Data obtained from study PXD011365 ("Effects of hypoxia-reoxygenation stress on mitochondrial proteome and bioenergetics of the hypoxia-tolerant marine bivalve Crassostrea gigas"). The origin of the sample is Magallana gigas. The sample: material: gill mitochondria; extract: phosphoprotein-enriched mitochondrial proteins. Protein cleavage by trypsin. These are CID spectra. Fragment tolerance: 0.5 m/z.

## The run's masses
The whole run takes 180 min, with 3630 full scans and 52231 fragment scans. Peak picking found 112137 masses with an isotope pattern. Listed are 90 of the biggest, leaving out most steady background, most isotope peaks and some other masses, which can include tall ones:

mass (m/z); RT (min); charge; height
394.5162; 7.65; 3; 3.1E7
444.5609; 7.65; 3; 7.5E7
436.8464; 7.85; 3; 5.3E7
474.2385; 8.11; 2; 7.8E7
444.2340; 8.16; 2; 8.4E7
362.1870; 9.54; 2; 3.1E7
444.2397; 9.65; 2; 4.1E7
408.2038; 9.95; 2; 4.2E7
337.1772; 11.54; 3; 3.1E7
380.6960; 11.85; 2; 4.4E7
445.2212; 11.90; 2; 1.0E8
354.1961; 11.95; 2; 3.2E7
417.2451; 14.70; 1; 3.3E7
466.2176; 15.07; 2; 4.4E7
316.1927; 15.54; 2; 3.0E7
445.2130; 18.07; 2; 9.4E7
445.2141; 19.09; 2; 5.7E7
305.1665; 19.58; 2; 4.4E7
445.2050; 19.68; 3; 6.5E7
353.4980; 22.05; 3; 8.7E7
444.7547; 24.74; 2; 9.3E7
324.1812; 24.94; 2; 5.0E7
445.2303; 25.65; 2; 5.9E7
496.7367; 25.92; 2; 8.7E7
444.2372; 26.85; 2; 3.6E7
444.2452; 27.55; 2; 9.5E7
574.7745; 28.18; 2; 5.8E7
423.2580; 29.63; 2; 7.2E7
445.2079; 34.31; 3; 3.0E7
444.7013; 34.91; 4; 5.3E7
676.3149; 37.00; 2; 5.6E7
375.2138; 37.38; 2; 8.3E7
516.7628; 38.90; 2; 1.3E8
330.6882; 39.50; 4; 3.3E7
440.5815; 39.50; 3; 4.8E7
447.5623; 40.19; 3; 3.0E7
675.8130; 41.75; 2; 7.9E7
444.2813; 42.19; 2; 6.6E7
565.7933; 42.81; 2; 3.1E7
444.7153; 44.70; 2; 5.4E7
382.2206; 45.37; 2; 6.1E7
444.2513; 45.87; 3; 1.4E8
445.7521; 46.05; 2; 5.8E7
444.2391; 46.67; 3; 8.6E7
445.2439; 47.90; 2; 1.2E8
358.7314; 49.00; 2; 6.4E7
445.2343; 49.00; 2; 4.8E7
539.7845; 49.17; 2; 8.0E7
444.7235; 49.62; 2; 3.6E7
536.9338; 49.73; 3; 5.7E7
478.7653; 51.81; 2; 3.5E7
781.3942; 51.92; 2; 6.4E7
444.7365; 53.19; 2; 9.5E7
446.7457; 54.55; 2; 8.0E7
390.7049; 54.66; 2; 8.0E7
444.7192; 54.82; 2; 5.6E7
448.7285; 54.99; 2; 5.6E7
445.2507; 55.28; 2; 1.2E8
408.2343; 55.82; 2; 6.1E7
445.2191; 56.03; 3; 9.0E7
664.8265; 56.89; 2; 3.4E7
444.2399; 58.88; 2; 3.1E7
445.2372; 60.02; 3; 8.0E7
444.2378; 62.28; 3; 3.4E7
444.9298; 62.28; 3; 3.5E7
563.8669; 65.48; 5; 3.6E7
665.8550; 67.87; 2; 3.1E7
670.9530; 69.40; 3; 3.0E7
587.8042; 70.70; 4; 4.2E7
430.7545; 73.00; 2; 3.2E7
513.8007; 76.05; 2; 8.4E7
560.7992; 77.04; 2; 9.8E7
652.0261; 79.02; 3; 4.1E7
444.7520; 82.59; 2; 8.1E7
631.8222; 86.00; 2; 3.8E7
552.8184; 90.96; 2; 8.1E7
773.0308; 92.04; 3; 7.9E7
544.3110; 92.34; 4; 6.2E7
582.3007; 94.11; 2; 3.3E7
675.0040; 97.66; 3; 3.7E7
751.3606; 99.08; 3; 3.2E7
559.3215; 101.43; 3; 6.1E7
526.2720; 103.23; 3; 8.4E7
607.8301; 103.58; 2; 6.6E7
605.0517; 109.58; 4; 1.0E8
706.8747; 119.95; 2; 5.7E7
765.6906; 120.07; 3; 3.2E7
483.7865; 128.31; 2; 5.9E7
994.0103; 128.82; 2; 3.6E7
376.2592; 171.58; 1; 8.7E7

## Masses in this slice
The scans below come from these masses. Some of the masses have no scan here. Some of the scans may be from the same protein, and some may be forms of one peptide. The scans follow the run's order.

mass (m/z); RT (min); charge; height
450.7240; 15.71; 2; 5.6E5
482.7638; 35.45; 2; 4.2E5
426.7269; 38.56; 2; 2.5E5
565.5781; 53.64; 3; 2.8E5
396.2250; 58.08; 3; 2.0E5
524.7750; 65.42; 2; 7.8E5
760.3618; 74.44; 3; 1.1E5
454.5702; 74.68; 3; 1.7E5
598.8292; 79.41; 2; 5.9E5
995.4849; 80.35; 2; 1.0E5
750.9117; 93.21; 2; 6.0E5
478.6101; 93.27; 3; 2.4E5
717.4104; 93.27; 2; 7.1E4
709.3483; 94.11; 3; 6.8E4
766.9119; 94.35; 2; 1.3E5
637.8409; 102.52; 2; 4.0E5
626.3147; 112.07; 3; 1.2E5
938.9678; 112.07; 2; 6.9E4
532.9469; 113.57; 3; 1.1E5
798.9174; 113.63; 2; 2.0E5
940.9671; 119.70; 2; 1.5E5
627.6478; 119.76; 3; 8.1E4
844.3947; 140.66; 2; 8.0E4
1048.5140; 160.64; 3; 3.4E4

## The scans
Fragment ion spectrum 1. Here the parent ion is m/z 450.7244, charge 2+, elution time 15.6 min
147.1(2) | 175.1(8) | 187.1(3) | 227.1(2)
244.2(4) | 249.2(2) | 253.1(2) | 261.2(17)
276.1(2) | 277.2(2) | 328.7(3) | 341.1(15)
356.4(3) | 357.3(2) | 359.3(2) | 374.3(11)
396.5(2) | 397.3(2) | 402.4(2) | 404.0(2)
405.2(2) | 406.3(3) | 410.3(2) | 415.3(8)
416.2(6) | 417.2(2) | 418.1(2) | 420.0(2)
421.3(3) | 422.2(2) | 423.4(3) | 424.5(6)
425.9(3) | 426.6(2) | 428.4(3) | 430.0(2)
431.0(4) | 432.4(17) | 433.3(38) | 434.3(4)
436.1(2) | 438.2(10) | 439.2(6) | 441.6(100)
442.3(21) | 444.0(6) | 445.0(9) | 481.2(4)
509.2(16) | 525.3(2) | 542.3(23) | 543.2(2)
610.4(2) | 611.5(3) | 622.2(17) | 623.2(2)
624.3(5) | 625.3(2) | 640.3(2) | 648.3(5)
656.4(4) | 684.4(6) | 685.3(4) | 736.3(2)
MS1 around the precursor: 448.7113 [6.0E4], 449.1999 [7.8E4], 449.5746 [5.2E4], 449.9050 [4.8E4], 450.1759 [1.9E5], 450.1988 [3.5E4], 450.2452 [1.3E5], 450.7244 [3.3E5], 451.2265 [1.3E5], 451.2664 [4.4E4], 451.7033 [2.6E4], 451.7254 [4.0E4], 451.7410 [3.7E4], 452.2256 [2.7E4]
Annotation:
147.1,y1 +K
261.2,y2 +N
374.3,y3 +L
445.0,y4 +A
542.3,y5 +P
656.4,y6 +N
359.3,b3 +EDN
244.2,y2-NH3
525.3,y5-NH3
227.1,b2-H2O
341.1,b3-H2O
438.2,b4-H2O
509.2,b5-H2O
622.2,b6-H2O
441.6,prec-H2O^2+
543.2,y5 iso1
Candidates, best first: {"EDNPALNK": "confident"}
Source protein: von Willebrand factor D and EGF domain-containing protein (CGI_10018087, K1QC87, Magallana gigas)

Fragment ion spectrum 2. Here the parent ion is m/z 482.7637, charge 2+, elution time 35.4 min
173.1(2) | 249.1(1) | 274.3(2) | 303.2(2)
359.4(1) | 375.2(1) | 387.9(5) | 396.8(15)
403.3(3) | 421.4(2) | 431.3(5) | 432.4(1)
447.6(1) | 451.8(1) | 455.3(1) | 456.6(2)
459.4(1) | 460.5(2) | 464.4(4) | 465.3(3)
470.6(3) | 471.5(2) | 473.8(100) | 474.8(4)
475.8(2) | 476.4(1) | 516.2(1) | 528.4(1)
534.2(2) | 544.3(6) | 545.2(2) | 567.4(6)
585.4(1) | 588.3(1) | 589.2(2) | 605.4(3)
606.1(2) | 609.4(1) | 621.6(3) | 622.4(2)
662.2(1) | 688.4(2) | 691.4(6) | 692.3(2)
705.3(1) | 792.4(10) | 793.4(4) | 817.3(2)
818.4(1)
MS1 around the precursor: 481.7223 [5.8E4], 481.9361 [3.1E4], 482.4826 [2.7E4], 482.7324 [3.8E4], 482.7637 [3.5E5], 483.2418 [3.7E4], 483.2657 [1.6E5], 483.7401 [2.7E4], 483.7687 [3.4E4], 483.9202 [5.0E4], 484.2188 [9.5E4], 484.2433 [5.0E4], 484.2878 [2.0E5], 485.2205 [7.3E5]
Annotation:
431.3,y3 +QQR
544.3,y4 +I
691.4,y5 +F
792.4,y6 +T
396.8,y6^2+
173.1,b2 +TA
421.4,b4 +TF
534.2,b5 +I
403.3,b4-H2O
473.8,prec-H2O^2+
432.4,y3 iso1
545.2,y4 iso1
692.3,y5 iso1
793.4,y6 iso1
Candidates, best first: {"TATFIQQR": "confident"}
Source protein: Rho GTPase-activating protein 5 (CGI_10028030, K1S493, Magallana gigas)

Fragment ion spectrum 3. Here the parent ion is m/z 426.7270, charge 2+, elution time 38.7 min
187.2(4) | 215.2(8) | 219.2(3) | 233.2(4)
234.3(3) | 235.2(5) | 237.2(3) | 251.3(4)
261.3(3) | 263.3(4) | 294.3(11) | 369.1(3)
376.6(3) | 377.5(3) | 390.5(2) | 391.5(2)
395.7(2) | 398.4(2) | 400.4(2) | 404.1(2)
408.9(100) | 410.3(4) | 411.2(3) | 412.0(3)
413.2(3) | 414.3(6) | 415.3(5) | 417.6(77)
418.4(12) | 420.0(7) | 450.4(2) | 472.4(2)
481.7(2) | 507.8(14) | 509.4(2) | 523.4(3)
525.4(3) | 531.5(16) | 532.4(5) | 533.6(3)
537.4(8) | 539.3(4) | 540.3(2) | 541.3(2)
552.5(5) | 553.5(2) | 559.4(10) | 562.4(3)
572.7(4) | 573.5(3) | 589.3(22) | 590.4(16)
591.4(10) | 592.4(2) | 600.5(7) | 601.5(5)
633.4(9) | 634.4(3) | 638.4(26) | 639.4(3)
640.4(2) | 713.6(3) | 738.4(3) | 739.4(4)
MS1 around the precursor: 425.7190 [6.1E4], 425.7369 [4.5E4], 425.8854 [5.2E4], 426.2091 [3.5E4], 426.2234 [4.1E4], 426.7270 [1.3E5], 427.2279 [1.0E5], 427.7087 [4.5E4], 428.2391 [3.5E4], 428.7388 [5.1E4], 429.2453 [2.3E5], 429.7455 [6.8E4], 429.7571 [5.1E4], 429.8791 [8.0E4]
Annotation:
294.3,y2 +FK
537.4,y4 +QD
638.4,y5 +T
739.4,y6 +T
215.2,b2 +LT
559.4,b5 +TQD
541.3,b5-H2O
187.2,a2
417.6,prec-H2O^2+
639.4,y5 iso1
Candidates, best first: {"LTTQDFK": "possible"}
Source protein: Rho GTPase-activating protein 5 (CGI_10028030, K1S493, Magallana gigas), if the peptide is right

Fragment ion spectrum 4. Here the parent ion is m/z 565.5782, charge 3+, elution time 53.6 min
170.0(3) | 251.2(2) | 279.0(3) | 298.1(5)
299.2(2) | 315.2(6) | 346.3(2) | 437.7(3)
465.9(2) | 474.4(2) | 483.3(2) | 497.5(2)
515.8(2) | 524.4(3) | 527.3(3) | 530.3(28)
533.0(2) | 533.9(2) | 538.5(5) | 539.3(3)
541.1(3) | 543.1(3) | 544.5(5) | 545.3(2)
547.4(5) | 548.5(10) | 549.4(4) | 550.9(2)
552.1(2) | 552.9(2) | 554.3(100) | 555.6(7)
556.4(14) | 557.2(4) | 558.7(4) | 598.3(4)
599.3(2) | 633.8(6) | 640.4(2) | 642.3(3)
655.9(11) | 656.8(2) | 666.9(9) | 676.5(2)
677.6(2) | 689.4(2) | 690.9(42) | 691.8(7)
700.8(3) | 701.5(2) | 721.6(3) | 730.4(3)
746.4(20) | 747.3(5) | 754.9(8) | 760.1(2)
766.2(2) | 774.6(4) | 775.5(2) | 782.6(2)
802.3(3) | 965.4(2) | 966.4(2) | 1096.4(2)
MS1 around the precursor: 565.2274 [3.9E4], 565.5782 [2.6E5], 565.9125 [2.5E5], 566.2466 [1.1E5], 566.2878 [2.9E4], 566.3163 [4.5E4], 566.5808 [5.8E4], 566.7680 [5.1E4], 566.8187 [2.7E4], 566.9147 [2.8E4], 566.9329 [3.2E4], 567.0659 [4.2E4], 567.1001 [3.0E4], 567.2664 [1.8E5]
Annotation:
541.1,y4
642.3,y5 +T
802.3,y6 +C(+57.02)
965.4,y7 +Y
1096.4,y8 +M
548.5,y8^2+
598.3,y9^2+ +V
633.8,y10^2+ +A
690.9,y11^2+ +N
754.9,y12^2+ +Q
315.2,b2 +WQ
730.4,b6
527.3,b8^2+ +YC(+57.02)
298.1,b2-NH3
Candidates, best first: {"WQNAVMYC(+57.02)TC(+57.02)PHK": "confident"}
Source protein: von Willebrand factor D and EGF domain-containing protein (CGI_10018087, K1QC87, Magallana gigas)

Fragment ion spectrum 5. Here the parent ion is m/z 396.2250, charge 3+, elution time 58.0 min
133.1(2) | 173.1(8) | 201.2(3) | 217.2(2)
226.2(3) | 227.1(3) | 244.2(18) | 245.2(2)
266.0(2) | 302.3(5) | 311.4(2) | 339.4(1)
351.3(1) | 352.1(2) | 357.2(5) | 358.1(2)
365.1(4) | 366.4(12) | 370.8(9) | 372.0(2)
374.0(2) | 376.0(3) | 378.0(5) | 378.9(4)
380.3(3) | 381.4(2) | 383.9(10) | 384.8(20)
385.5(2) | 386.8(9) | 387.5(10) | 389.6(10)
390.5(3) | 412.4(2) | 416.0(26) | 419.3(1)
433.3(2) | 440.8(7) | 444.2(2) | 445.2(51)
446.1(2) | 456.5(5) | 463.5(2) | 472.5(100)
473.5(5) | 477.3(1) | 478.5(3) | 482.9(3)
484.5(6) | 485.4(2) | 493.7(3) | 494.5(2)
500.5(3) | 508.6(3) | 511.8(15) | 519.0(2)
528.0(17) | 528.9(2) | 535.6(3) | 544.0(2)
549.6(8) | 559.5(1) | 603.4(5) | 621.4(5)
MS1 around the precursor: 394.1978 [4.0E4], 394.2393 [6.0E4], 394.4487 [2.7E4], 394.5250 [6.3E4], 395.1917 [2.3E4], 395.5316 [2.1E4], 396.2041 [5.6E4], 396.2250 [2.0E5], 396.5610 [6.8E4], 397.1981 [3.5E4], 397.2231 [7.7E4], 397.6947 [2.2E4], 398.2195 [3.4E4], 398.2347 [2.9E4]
Annotation:
603.4,y5
302.3,y5^2+
366.4,y6^2+ +K
416.0,y7^2+ +V
472.5,y8^2+ +L
244.2,b2 +DQ
357.2,b3 +L
384.8,b7^2+
226.2,b2-H2O
Candidates, best first: {"DQLVKPSMLR": "probable"}
Source protein: Rho GTPase-activating protein 5 (CGI_10028030, K1S493, Magallana gigas)

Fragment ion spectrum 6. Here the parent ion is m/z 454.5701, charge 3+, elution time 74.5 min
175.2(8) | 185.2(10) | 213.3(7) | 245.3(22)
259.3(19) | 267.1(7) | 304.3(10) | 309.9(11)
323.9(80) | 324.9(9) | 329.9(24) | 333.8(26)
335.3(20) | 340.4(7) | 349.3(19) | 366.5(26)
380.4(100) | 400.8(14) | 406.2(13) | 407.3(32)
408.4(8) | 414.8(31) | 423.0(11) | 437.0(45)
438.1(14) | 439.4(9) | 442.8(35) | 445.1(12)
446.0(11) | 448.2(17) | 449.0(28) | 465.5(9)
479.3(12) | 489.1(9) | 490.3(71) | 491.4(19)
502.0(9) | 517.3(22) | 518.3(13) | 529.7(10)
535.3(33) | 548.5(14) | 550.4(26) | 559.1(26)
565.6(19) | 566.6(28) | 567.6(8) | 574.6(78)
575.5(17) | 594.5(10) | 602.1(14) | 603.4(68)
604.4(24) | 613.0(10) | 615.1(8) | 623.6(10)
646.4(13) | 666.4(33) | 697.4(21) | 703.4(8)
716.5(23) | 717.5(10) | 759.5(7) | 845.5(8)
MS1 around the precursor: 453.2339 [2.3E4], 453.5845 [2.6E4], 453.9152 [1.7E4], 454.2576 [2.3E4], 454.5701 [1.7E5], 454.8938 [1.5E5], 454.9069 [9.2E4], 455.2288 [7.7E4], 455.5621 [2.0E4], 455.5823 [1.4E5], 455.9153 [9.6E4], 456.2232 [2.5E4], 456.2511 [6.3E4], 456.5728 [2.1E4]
Annotation:
175.2,y1 +R
304.3,y2 +E
490.3,y3 +W
603.4,y4 +L
716.5,y5 +L
845.5,y6 +E
548.5,y8^2+ +LH
613.0,y9^2+ +E
267.1,b2 +HE
517.3,b4 +LH
259.3,b4^2+
646.4,b5 +E
323.9,b5^2+
759.5,b6 +L
380.4,b6^2+
437.0,b7^2+ +L
594.5,b9^2+ +WE
449.0,prec-H2O^3+
491.4,y3 iso1
604.4,y4 iso1
717.5,y5 iso1
Candidates, best first: {"HELHELLWER": "confident"}
Source protein: Rho GTPase-activating protein 5 (CGI_10028030, K1S493, Magallana gigas)

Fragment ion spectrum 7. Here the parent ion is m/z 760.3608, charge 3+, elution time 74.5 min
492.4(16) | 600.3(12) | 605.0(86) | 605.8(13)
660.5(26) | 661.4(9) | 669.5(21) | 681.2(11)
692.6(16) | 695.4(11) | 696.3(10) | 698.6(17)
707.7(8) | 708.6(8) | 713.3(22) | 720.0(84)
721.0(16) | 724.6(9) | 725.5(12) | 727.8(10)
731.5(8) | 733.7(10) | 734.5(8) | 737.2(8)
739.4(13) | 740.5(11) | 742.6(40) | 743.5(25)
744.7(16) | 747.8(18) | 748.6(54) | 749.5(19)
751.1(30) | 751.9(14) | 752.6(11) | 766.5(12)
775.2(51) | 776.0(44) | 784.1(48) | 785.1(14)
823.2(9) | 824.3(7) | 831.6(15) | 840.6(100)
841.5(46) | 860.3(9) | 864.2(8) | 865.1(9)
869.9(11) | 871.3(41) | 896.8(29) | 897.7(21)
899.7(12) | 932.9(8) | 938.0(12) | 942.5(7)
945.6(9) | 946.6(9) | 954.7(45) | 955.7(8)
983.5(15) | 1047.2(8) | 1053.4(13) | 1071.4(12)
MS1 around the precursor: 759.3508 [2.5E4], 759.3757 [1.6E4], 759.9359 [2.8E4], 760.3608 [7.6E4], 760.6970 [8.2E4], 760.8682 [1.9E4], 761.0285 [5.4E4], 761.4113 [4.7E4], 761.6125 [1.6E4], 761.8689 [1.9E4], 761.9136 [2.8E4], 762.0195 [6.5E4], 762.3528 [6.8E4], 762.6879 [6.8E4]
Annotation:
983.5,y8
605.0,y10^2+ +PQ
669.5,y11^2+ +E
720.0,y12^2+ +T
784.1,y13^2+ +Q
840.6,y14^2+ +L
954.7,y16^2+ +DL
1047.2,y18^2+ +GQ
600.3,b6
713.3,b7 +L
942.5,b9 +QT
695.4,b7-H2O
Candidates, best first: {"ADGQDLLQTEPQPHE(+14.02)LC(+57.02)GTR": "likely", "ADGQDLLQTEPQPHELC(+57.02)GTR(+14.02)": "unlikely"}
Source protein: von Willebrand factor D and EGF domain-containing protein (CGI_10018087, K1QC87, Magallana gigas)

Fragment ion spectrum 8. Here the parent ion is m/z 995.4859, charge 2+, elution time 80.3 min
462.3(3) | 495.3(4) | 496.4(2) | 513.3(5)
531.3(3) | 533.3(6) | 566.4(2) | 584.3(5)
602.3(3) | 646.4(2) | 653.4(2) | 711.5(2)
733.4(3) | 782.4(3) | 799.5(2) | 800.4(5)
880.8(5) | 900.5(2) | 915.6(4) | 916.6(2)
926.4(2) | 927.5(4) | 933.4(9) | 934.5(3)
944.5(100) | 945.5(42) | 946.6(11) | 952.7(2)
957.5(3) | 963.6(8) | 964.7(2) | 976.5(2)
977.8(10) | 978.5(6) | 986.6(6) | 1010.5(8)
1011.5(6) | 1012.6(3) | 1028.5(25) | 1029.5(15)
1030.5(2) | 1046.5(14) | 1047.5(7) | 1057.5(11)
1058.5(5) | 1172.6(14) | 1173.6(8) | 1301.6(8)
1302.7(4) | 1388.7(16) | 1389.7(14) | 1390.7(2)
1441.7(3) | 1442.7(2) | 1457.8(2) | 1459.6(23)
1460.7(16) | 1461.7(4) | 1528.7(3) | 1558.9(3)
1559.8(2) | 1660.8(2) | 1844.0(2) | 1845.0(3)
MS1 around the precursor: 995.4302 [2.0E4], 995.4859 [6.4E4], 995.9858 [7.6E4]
Annotation:
462.3,y4
533.3,y5 +A
646.4,y6 +L
733.4,y7 +S
944.5,y9 +PN
1057.5,y10 +I
1172.6,y11 +D
1301.6,y12 +E
1388.7,y13 +S
1459.6,y14 +A
1558.9,y15 +V
880.8,y17^2+ +TT
531.3,b5
602.3,b6 +A
933.4,b9 +SED
1046.5,b10 +I
1457.8,b14
1528.7,b15 +A
926.4,y9-H2O
927.5,y9-NH3
1441.7,y14-H2O
513.3,b5-H2O
584.3,b6-H2O
800.4,b8-H2O
1028.5,b10-H2O
986.6,prec-H2O^2+
934.5,b9 iso1
945.5,y9 iso1
1047.5,b10 iso1
1058.5,y10 iso1
1173.6,y11 iso1
1302.7,y12 iso1
1389.7,y13 iso1
1460.7,y14 iso1
1559.8,y15 iso1
Candidates, best first: {"TQTTVASEDIPNSLADAEK": "confident"}
Source protein: Spectrin beta chain (CGI_10013845, K1QFR9, Magallana gigas)

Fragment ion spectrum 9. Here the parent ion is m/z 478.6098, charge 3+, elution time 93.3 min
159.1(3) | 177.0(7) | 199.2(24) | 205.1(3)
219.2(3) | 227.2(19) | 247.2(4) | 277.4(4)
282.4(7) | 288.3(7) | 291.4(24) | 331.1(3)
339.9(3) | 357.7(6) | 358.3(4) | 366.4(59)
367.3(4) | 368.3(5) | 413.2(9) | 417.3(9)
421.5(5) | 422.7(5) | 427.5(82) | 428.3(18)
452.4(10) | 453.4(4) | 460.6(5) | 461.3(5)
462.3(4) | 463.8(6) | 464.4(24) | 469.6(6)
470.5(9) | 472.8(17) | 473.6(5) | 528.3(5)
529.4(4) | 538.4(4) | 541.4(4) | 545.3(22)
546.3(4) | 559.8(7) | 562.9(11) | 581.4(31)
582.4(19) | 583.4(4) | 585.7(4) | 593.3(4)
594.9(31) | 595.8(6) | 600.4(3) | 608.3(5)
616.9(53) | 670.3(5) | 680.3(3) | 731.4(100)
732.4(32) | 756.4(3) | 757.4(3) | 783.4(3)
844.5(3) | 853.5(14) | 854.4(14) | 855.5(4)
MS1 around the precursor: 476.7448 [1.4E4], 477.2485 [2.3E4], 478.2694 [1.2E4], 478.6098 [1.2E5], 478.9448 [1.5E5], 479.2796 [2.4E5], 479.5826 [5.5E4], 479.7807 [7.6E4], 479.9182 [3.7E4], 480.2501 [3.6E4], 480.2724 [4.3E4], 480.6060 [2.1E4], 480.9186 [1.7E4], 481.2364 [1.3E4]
Annotation:
593.3,y5
756.4,y6 +Y
853.5,y7 +P
427.5,y7^2+
581.4,b5
291.4,b5^2+
339.9,b6^2+ +P
452.4,a4
472.8,prec-H2O^3+
Candidates, best first: {"RPIITPYIDAFK": "probable"}
Source protein: Rho GTPase-activating protein 5 (CGI_10028030, K1S493, Magallana gigas)

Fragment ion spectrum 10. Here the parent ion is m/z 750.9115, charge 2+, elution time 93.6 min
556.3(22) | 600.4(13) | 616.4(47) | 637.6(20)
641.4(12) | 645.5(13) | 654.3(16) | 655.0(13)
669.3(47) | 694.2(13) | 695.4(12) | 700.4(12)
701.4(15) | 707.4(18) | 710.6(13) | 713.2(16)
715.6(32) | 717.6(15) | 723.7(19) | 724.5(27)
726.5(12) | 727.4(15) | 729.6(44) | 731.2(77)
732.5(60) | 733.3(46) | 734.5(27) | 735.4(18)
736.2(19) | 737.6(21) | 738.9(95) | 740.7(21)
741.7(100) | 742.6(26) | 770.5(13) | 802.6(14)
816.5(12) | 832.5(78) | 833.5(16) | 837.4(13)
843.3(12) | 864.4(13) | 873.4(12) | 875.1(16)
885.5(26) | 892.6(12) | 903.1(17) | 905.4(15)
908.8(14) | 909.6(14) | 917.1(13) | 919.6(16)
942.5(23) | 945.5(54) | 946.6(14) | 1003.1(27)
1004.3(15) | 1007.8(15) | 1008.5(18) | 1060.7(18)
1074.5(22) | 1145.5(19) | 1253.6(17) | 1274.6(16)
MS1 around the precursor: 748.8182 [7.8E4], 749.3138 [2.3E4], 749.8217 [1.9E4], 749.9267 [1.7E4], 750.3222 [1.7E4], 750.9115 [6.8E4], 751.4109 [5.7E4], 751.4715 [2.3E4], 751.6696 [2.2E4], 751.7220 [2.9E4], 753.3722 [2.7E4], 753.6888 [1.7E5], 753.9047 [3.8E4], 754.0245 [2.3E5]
Annotation:
616.4,y6
731.2,y7 +D
832.5,y8 +T
945.5,y9 +L
1074.5,y10 +E
1145.5,y11 +A
1274.6,y12 +E
556.3,b5
669.3,b6 +L
770.5,b7 +T
885.5,b8 +D
1253.6,b12
641.4,a6
741.7,prec-H2O^2+
833.5,y8 iso1
946.6,y9 iso1
Candidates, best first: {"ILEAELTDPSAITK": "confident"}
Source protein: Poly [ADP-ribose] polymerase (A0A8W8IRG6, Magallana gigas)

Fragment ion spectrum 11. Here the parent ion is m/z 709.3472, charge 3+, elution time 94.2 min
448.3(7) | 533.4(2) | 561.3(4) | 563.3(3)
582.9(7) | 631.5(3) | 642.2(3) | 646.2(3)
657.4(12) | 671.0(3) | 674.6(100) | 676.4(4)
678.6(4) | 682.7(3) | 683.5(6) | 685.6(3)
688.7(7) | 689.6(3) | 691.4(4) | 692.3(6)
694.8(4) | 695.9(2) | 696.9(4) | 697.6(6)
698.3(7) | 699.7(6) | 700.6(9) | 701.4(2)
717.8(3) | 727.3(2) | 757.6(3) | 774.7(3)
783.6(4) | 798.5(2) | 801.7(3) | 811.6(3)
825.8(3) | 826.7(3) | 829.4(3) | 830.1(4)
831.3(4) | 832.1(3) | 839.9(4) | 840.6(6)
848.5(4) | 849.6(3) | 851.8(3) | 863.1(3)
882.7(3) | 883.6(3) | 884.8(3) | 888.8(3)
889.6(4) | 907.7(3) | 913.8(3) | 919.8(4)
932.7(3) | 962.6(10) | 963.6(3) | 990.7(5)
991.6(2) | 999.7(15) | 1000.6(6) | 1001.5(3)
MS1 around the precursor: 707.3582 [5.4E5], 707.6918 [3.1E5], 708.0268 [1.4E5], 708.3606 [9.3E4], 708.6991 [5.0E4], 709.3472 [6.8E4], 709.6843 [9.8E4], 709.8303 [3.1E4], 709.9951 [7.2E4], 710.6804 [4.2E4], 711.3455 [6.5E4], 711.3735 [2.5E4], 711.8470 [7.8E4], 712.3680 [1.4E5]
Annotation: nothing assigned
Candidates, best first: unknown

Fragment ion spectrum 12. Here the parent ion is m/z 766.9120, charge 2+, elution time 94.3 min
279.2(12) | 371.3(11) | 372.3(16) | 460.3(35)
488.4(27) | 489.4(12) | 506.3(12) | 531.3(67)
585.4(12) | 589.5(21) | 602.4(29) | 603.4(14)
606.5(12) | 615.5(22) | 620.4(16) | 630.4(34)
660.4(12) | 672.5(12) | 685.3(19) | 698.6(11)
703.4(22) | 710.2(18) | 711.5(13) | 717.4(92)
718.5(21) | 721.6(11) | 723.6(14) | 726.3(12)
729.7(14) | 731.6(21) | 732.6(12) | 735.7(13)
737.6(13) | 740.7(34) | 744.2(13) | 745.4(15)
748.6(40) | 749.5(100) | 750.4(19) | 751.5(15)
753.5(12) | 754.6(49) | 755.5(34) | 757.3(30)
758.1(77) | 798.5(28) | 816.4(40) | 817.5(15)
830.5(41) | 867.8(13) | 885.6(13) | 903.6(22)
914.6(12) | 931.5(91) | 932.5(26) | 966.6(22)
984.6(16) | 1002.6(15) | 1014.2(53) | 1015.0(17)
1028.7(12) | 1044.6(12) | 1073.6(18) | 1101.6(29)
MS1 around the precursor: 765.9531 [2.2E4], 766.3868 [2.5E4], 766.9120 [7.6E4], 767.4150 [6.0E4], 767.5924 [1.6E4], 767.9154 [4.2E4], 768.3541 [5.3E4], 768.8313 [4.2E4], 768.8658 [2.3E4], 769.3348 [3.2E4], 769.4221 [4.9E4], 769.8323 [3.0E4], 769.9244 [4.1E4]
Annotation:
460.3,y4
531.3,y5 +A
630.4,y6 +V
717.4,y7 +S
830.5,y8 +L
931.5,y9 +T
1044.6,y10 +I
1101.6,y11 +G
615.5,y12^2+ +Q
602.4,b6
703.4,b7 +T
816.4,b8 +L
903.6,b9 +S
1002.6,b10 +V
1073.6,b11 +A
914.6,y9-NH3
585.4,b6-NH3
798.5,b8-H2O
885.6,b9-H2O
984.6,b10-H2O
758.1,prec-H2O^2+
603.4,b6 iso1
718.5,y7 iso1
817.5,b8 iso1
932.5,y9 iso1
Candidates, best first: {"GFVQGITLSVANNGR": "confident"}
Source protein: von Willebrand factor D and EGF domain-containing protein (CGI_10018087, K1QC87, Magallana gigas)

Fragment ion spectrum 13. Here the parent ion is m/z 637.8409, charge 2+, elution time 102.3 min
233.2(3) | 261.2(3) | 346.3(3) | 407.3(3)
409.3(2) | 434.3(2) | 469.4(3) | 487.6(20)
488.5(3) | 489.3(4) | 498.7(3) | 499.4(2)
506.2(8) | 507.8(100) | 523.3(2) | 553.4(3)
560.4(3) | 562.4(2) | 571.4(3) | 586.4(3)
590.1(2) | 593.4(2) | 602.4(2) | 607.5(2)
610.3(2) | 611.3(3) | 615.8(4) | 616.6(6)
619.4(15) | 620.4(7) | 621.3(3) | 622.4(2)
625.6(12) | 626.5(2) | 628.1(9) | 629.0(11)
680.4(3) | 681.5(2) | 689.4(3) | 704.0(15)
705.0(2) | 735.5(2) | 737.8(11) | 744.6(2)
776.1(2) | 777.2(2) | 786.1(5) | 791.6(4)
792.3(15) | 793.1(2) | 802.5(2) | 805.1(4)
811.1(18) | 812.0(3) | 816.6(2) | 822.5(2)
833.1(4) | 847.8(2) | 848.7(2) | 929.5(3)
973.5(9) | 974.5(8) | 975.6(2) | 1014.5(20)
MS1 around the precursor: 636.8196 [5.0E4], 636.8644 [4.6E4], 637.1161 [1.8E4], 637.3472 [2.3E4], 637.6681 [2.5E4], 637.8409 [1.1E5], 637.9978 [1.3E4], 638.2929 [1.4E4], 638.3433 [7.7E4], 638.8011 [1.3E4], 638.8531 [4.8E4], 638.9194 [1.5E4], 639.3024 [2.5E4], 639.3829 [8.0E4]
Annotation:
346.3,y3 +GNR
560.4,y5 +TI
689.4,y6 +E
802.5,y7 +L
1014.5,y9 +PD
507.8,y9^2+
261.2,b2 +FL
586.4,b5 +PDL
929.5,b8 +ETI
233.2,a2
629.0,prec-H2O^2+
Candidates, best first: {"FLPDLETIGNR": "confident"}
Source protein: Rho GTPase-activating protein 5 (CGI_10028030, K1S493, Magallana gigas)

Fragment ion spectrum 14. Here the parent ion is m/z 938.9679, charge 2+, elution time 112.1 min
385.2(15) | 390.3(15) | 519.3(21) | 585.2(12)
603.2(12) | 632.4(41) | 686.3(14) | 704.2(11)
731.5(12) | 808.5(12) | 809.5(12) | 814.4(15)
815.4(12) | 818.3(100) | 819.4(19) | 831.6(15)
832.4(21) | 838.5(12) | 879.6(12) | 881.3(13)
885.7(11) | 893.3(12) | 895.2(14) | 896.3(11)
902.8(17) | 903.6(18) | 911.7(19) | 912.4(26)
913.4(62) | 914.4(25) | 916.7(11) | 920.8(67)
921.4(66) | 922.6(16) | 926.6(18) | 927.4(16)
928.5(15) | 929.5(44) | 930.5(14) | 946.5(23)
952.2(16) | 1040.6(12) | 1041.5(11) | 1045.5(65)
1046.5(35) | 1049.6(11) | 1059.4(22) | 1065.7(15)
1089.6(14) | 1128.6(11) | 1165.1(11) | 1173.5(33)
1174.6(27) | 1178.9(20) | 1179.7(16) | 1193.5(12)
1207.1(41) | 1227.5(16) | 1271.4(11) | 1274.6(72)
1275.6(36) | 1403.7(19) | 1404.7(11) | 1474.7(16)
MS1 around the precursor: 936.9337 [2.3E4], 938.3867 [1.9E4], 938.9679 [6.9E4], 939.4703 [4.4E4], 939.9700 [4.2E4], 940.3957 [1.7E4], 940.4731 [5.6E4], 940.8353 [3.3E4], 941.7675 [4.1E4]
Annotation:
390.3,y4
519.3,y5 +E
632.4,y6 +L
731.5,y7 +V
818.3,y8 +S
946.5,y9 +Q
1045.5,y10 +V
1173.5,y11 +Q
1274.6,y12 +T
1403.7,y13 +E
1474.7,y14 +A
603.2,b5
704.2,b6 +T
832.4,b7 +Q
1059.4,b9 +VQ
585.2,b5-H2O
686.3,b6-H2O
814.4,b7-H2O
913.4,b8-H2O
1227.5,b11-H2O
819.4,y8 iso1
914.4,b8-H2O iso1
1046.5,y10 iso1
1174.6,y11 iso1
1275.6,y12 iso1
1404.7,y13 iso1
Candidates, best first: {"ELC(+57.02)AETQVQSVLETAAK": "confident"}
Source protein: Rho GTPase-activating protein 5 (CGI_10028030, K1S493, Magallana gigas)

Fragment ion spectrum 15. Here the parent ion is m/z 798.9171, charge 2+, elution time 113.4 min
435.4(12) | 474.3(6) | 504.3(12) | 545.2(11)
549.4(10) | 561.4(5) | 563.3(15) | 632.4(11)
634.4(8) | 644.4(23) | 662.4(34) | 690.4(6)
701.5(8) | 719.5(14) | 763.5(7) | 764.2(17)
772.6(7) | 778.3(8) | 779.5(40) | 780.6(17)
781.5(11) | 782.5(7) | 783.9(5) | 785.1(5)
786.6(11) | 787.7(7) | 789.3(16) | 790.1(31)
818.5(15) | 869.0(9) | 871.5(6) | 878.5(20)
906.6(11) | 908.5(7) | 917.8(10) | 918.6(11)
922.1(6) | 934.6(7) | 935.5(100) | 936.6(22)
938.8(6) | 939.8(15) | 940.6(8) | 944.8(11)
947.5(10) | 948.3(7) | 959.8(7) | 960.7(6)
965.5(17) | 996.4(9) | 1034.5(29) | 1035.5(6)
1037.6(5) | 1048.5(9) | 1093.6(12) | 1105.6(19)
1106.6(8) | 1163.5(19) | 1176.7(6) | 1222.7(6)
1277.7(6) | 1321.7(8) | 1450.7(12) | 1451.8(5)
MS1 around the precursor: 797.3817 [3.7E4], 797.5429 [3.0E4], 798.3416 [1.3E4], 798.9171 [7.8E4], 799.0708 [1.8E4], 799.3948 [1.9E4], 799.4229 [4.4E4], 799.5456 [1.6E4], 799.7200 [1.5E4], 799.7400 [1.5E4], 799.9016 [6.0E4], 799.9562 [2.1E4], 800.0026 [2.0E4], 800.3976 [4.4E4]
Annotation:
504.3,y4
632.4,y5 +Q
779.5,y6 +F
878.5,y7 +V
935.5,y8 +G
1034.5,y9 +V
1105.6,y10 +A
1176.7,y11 +A
1277.7,y12 +T
563.3,b6
662.4,b7 +V
719.5,b8 +G
818.5,b9 +V
965.5,b10 +F
1093.6,b11 +Q
1222.7,b12 +E
1321.7,b13 +V
1450.7,b14 +E
918.6,y8-NH3
474.3,b5-H2O
545.2,b6-H2O
644.4,b7-H2O
701.5,b8-H2O
947.5,b10-H2O
634.4,a7
790.1,prec-H2O^2+
780.6,y6 iso1
936.6,y8 iso1
1035.5,y9 iso1
1106.6,y10 iso1
1451.8,b14 iso1
Candidates, best first: {"GYVTAAVGVFQEVEK": "confident"}
Source protein: Poly [ADP-ribose] polymerase (A0A8W8IRG6, Magallana gigas)

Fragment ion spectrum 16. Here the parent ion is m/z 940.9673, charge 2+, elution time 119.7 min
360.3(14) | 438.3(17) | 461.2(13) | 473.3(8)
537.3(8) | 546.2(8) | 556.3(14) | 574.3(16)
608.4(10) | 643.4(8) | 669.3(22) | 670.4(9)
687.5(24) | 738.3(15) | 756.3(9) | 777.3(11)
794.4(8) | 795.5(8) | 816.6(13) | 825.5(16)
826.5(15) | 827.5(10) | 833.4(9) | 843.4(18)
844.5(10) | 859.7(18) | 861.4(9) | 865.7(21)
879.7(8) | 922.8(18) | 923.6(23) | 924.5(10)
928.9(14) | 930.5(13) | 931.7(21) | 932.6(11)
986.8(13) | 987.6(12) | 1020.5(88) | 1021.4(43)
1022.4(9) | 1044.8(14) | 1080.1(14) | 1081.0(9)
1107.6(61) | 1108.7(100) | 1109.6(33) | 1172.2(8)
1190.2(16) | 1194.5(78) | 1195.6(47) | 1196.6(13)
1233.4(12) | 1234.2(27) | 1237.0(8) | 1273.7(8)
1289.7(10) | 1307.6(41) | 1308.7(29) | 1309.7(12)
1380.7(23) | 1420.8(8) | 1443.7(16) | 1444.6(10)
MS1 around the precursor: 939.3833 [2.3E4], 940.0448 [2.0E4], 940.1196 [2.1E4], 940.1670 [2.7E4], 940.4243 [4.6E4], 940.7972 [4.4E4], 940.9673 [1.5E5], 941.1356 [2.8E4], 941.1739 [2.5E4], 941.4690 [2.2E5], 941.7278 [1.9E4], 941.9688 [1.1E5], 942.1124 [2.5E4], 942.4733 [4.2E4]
Annotation:
438.3,y3 +YQK
537.3,y4 +V
608.4,y5 +A
794.4,y7 +GE
923.6,y8 +E
1020.5,y9 +P
1107.6,y10 +S
1194.5,y11 +S
1307.6,y12 +L
1420.8,y13 +I
461.2,b4
574.3,b5 +I
687.5,b6 +L
861.4,b8 +SS
1273.7,b12
1443.7,b14 +AV
556.3,b5-H2O
669.3,b6-H2O
756.3,b7-H2O
843.4,b8-H2O
546.2,a5
930.5,a9
670.4,b6-H2O iso1
844.5,b8-H2O iso1
924.5,y8 iso1
1021.4,y9 iso1
1195.6,y11 iso1
1308.7,y12 iso1
1444.6,b14 iso1
Candidates, best first: {"TPFDILSSPEGEAVYQK": "confident"}
Source protein: Rho GTPase-activating protein 5 (CGI_10028030, K1S493, Magallana gigas)

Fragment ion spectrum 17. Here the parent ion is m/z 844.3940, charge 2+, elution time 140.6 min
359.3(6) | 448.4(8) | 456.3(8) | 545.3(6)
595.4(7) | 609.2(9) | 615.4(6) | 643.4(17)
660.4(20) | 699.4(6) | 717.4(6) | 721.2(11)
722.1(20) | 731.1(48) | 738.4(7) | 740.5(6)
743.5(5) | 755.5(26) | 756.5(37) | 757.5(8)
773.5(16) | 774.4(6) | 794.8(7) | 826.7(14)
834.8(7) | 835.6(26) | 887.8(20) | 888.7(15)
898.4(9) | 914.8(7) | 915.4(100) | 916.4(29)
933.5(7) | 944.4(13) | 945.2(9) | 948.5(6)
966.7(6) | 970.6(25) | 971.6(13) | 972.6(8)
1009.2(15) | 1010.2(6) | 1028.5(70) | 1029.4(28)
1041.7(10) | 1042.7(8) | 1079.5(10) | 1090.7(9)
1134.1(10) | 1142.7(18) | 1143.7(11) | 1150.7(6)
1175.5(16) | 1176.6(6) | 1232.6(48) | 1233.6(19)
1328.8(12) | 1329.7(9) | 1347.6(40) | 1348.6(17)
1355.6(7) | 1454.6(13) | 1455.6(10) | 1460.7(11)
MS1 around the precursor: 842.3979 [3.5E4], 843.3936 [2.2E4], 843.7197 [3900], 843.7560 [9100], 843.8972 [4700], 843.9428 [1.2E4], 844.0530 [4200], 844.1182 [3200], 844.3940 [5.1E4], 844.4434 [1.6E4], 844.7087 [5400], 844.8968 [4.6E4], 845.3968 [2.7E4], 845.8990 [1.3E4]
Annotation:
448.4,y4
595.4,y5 +F
915.4,y7 +C(+57.02)C(+57.02)
1028.5,y8 +I
1175.5,y9 +F
1232.6,y10 +G
1347.6,y11 +D
1460.7,y12 +I
731.1,y12^2+
456.3,b4
660.4,b6 +GF
773.5,b7 +I
933.5,b8 +C(+57.02)
1355.6,b11 +C(+57.02)FD
1454.6,b12 +V
738.4,y6-NH3
898.4,y7-NH3
643.4,b6-NH3
756.5,b7-NH3
755.5,y6 or b7-H2O
835.6,prec-H2O^2+
757.5,b7-NH3 iso1
774.4,b7 iso1
1029.4,y8 iso1
1176.6,y9 iso1
1233.6,y10 iso1
1348.6,y11 iso1
1455.6,b12 iso1
Candidates, best first: {"LNIDGFIC(+57.02)C(+57.02)FDVSK": "confident"}
Source protein: Rho GTPase-activating protein 5 (CGI_10028030, K1S493, Magallana gigas)

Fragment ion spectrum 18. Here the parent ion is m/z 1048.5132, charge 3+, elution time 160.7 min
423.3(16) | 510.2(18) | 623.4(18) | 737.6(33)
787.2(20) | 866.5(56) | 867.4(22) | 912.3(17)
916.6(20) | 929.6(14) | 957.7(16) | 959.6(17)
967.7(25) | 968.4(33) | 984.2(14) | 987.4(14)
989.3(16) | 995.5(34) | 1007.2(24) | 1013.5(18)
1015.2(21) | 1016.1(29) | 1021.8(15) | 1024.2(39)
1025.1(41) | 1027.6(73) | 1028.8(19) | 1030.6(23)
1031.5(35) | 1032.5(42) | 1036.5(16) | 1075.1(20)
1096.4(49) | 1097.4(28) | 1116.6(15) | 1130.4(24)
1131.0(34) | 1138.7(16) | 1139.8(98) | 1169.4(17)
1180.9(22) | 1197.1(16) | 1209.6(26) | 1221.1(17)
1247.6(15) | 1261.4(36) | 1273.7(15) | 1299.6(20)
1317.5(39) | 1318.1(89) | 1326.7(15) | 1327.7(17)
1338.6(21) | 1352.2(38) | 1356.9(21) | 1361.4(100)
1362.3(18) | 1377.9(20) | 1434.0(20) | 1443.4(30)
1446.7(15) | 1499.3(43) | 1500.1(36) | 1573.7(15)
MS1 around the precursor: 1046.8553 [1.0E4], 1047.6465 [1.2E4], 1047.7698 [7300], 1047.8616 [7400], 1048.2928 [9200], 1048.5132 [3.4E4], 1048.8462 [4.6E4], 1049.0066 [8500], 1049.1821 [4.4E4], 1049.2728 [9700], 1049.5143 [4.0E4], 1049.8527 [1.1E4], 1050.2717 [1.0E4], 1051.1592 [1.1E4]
Annotation:
423.3,y3 +YLK
510.2,y4 +S
623.4,y5 +L
866.5,y7 +DQ
995.5,y8 +E
1096.4,y9 +T
1209.6,y10 +L
1326.7,b12
737.6,b13^2+ +F
787.2,b14^2+ +V
1024.2,b18^2+
1075.1,b19^2+ +T
1139.8,b20^2+ +E
1197.1,b21^2+ +D
1261.4,b22^2+ +Q
1317.5,b23^2+ +L
1361.4,b24^2+ +S
1499.3,b26^2+ +YL
1338.6,y11-H2O
957.7,y16-H2O^2+
1352.2,b24-H2O^2+
968.4,b17^2+ or b9-H2O
867.4,y7 iso1
1097.4,y9 iso1
Candidates, best first: {"HM(+15.99)ITGDAEDILNFVSQFLTEDQLSYLK": "confident"}
Source protein: Poly [ADP-ribose] polymerase (A0A8W8IRG6, Magallana gigas)

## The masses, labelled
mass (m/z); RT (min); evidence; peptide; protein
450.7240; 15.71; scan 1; EDNPALNK; von Willebrand factor D and EGF domain-containing protein (K1QC87)
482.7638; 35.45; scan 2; TATFIQQR; Rho GTPase-activating protein 5 (K1S493)
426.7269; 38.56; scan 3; LTTQDFK (uncertain); Rho GTPase-activating protein 5 (K1S493), if the peptide is right
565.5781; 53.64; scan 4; WQNAVMYC(+57.02)TC(+57.02)PHK; von Willebrand factor D and EGF domain-containing protein (K1QC87)
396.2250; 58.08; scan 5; DQLVKPSMLR; Rho GTPase-activating protein 5 (K1S493)
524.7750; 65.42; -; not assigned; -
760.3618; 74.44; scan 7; ADGQDLLQTEPQPHE(+14.02)LC(+57.02)GTR (site uncertain); von Willebrand factor D and EGF domain-containing protein (K1QC87)
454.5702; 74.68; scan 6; HELHELLWER; Rho GTPase-activating protein 5 (K1S493)
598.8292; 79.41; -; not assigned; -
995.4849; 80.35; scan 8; TQTTVASEDIPNSLADAEK; Spectrin beta chain (K1QFR9)
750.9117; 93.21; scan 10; ILEAELTDPSAITK; Poly [ADP-ribose] polymerase (A0A8W8IRG6)
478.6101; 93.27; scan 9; RPIITPYIDAFK; Rho GTPase-activating protein 5 (K1S493)
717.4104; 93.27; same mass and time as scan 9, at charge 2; RPIITPYIDAFK; Rho GTPase-activating protein 5 (K1S493)
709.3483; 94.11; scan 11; not assigned; -
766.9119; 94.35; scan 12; GFVQGITLSVANNGR; von Willebrand factor D and EGF domain-containing protein (K1QC87)
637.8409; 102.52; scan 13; FLPDLETIGNR; Rho GTPase-activating protein 5 (K1S493)
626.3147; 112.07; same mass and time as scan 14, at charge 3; ELC(+57.02)AETQVQSVLETAAK; Rho GTPase-activating protein 5 (K1S493)
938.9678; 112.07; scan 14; ELC(+57.02)AETQVQSVLETAAK; Rho GTPase-activating protein 5 (K1S493)
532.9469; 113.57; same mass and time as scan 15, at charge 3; GYVTAAVGVFQEVEK; Poly [ADP-ribose] polymerase (A0A8W8IRG6)
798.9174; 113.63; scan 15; GYVTAAVGVFQEVEK; Poly [ADP-ribose] polymerase (A0A8W8IRG6)
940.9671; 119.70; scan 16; TPFDILSSPEGEAVYQK; Rho GTPase-activating protein 5 (K1S493)
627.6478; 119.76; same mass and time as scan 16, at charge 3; TPFDILSSPEGEAVYQK; Rho GTPase-activating protein 5 (K1S493)
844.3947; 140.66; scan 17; LNIDGFIC(+57.02)C(+57.02)FDVSK; Rho GTPase-activating protein 5 (K1S493)
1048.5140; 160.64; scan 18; HM(+15.99)ITGDAEDILNFVSQFLTEDQLSYLK; Poly [ADP-ribose] polymerase (A0A8W8IRG6)

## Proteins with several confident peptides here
- Scans 1, 4, 7 and 12: 4 peptides of von Willebrand factor D and EGF domain-containing protein (CGI_10018087, K1QC87, Magallana gigas). These scans cover residues 16-35, 563-575, 599-606 and 863-877 of its 1020 residues.
- Scans 2, 5, 6, 9, 13, 14, 16 and 17: 8 peptides of Rho GTPase-activating protein 5 (CGI_10028030, K1S493, Magallana gigas). These scans cover residues 152-165, 253-264, 351-361, 407-423, 495-512, 572-588 and 904-913 of its 1517 residues. Scan 3 may belong here too.
- Scans 10, 15 and 18: 3 peptides of Poly [ADP-ribose] polymerase (A0A8W8IRG6, Magallana gigas). These scans cover residues 165-178 and 302-343 of its 2757 residues.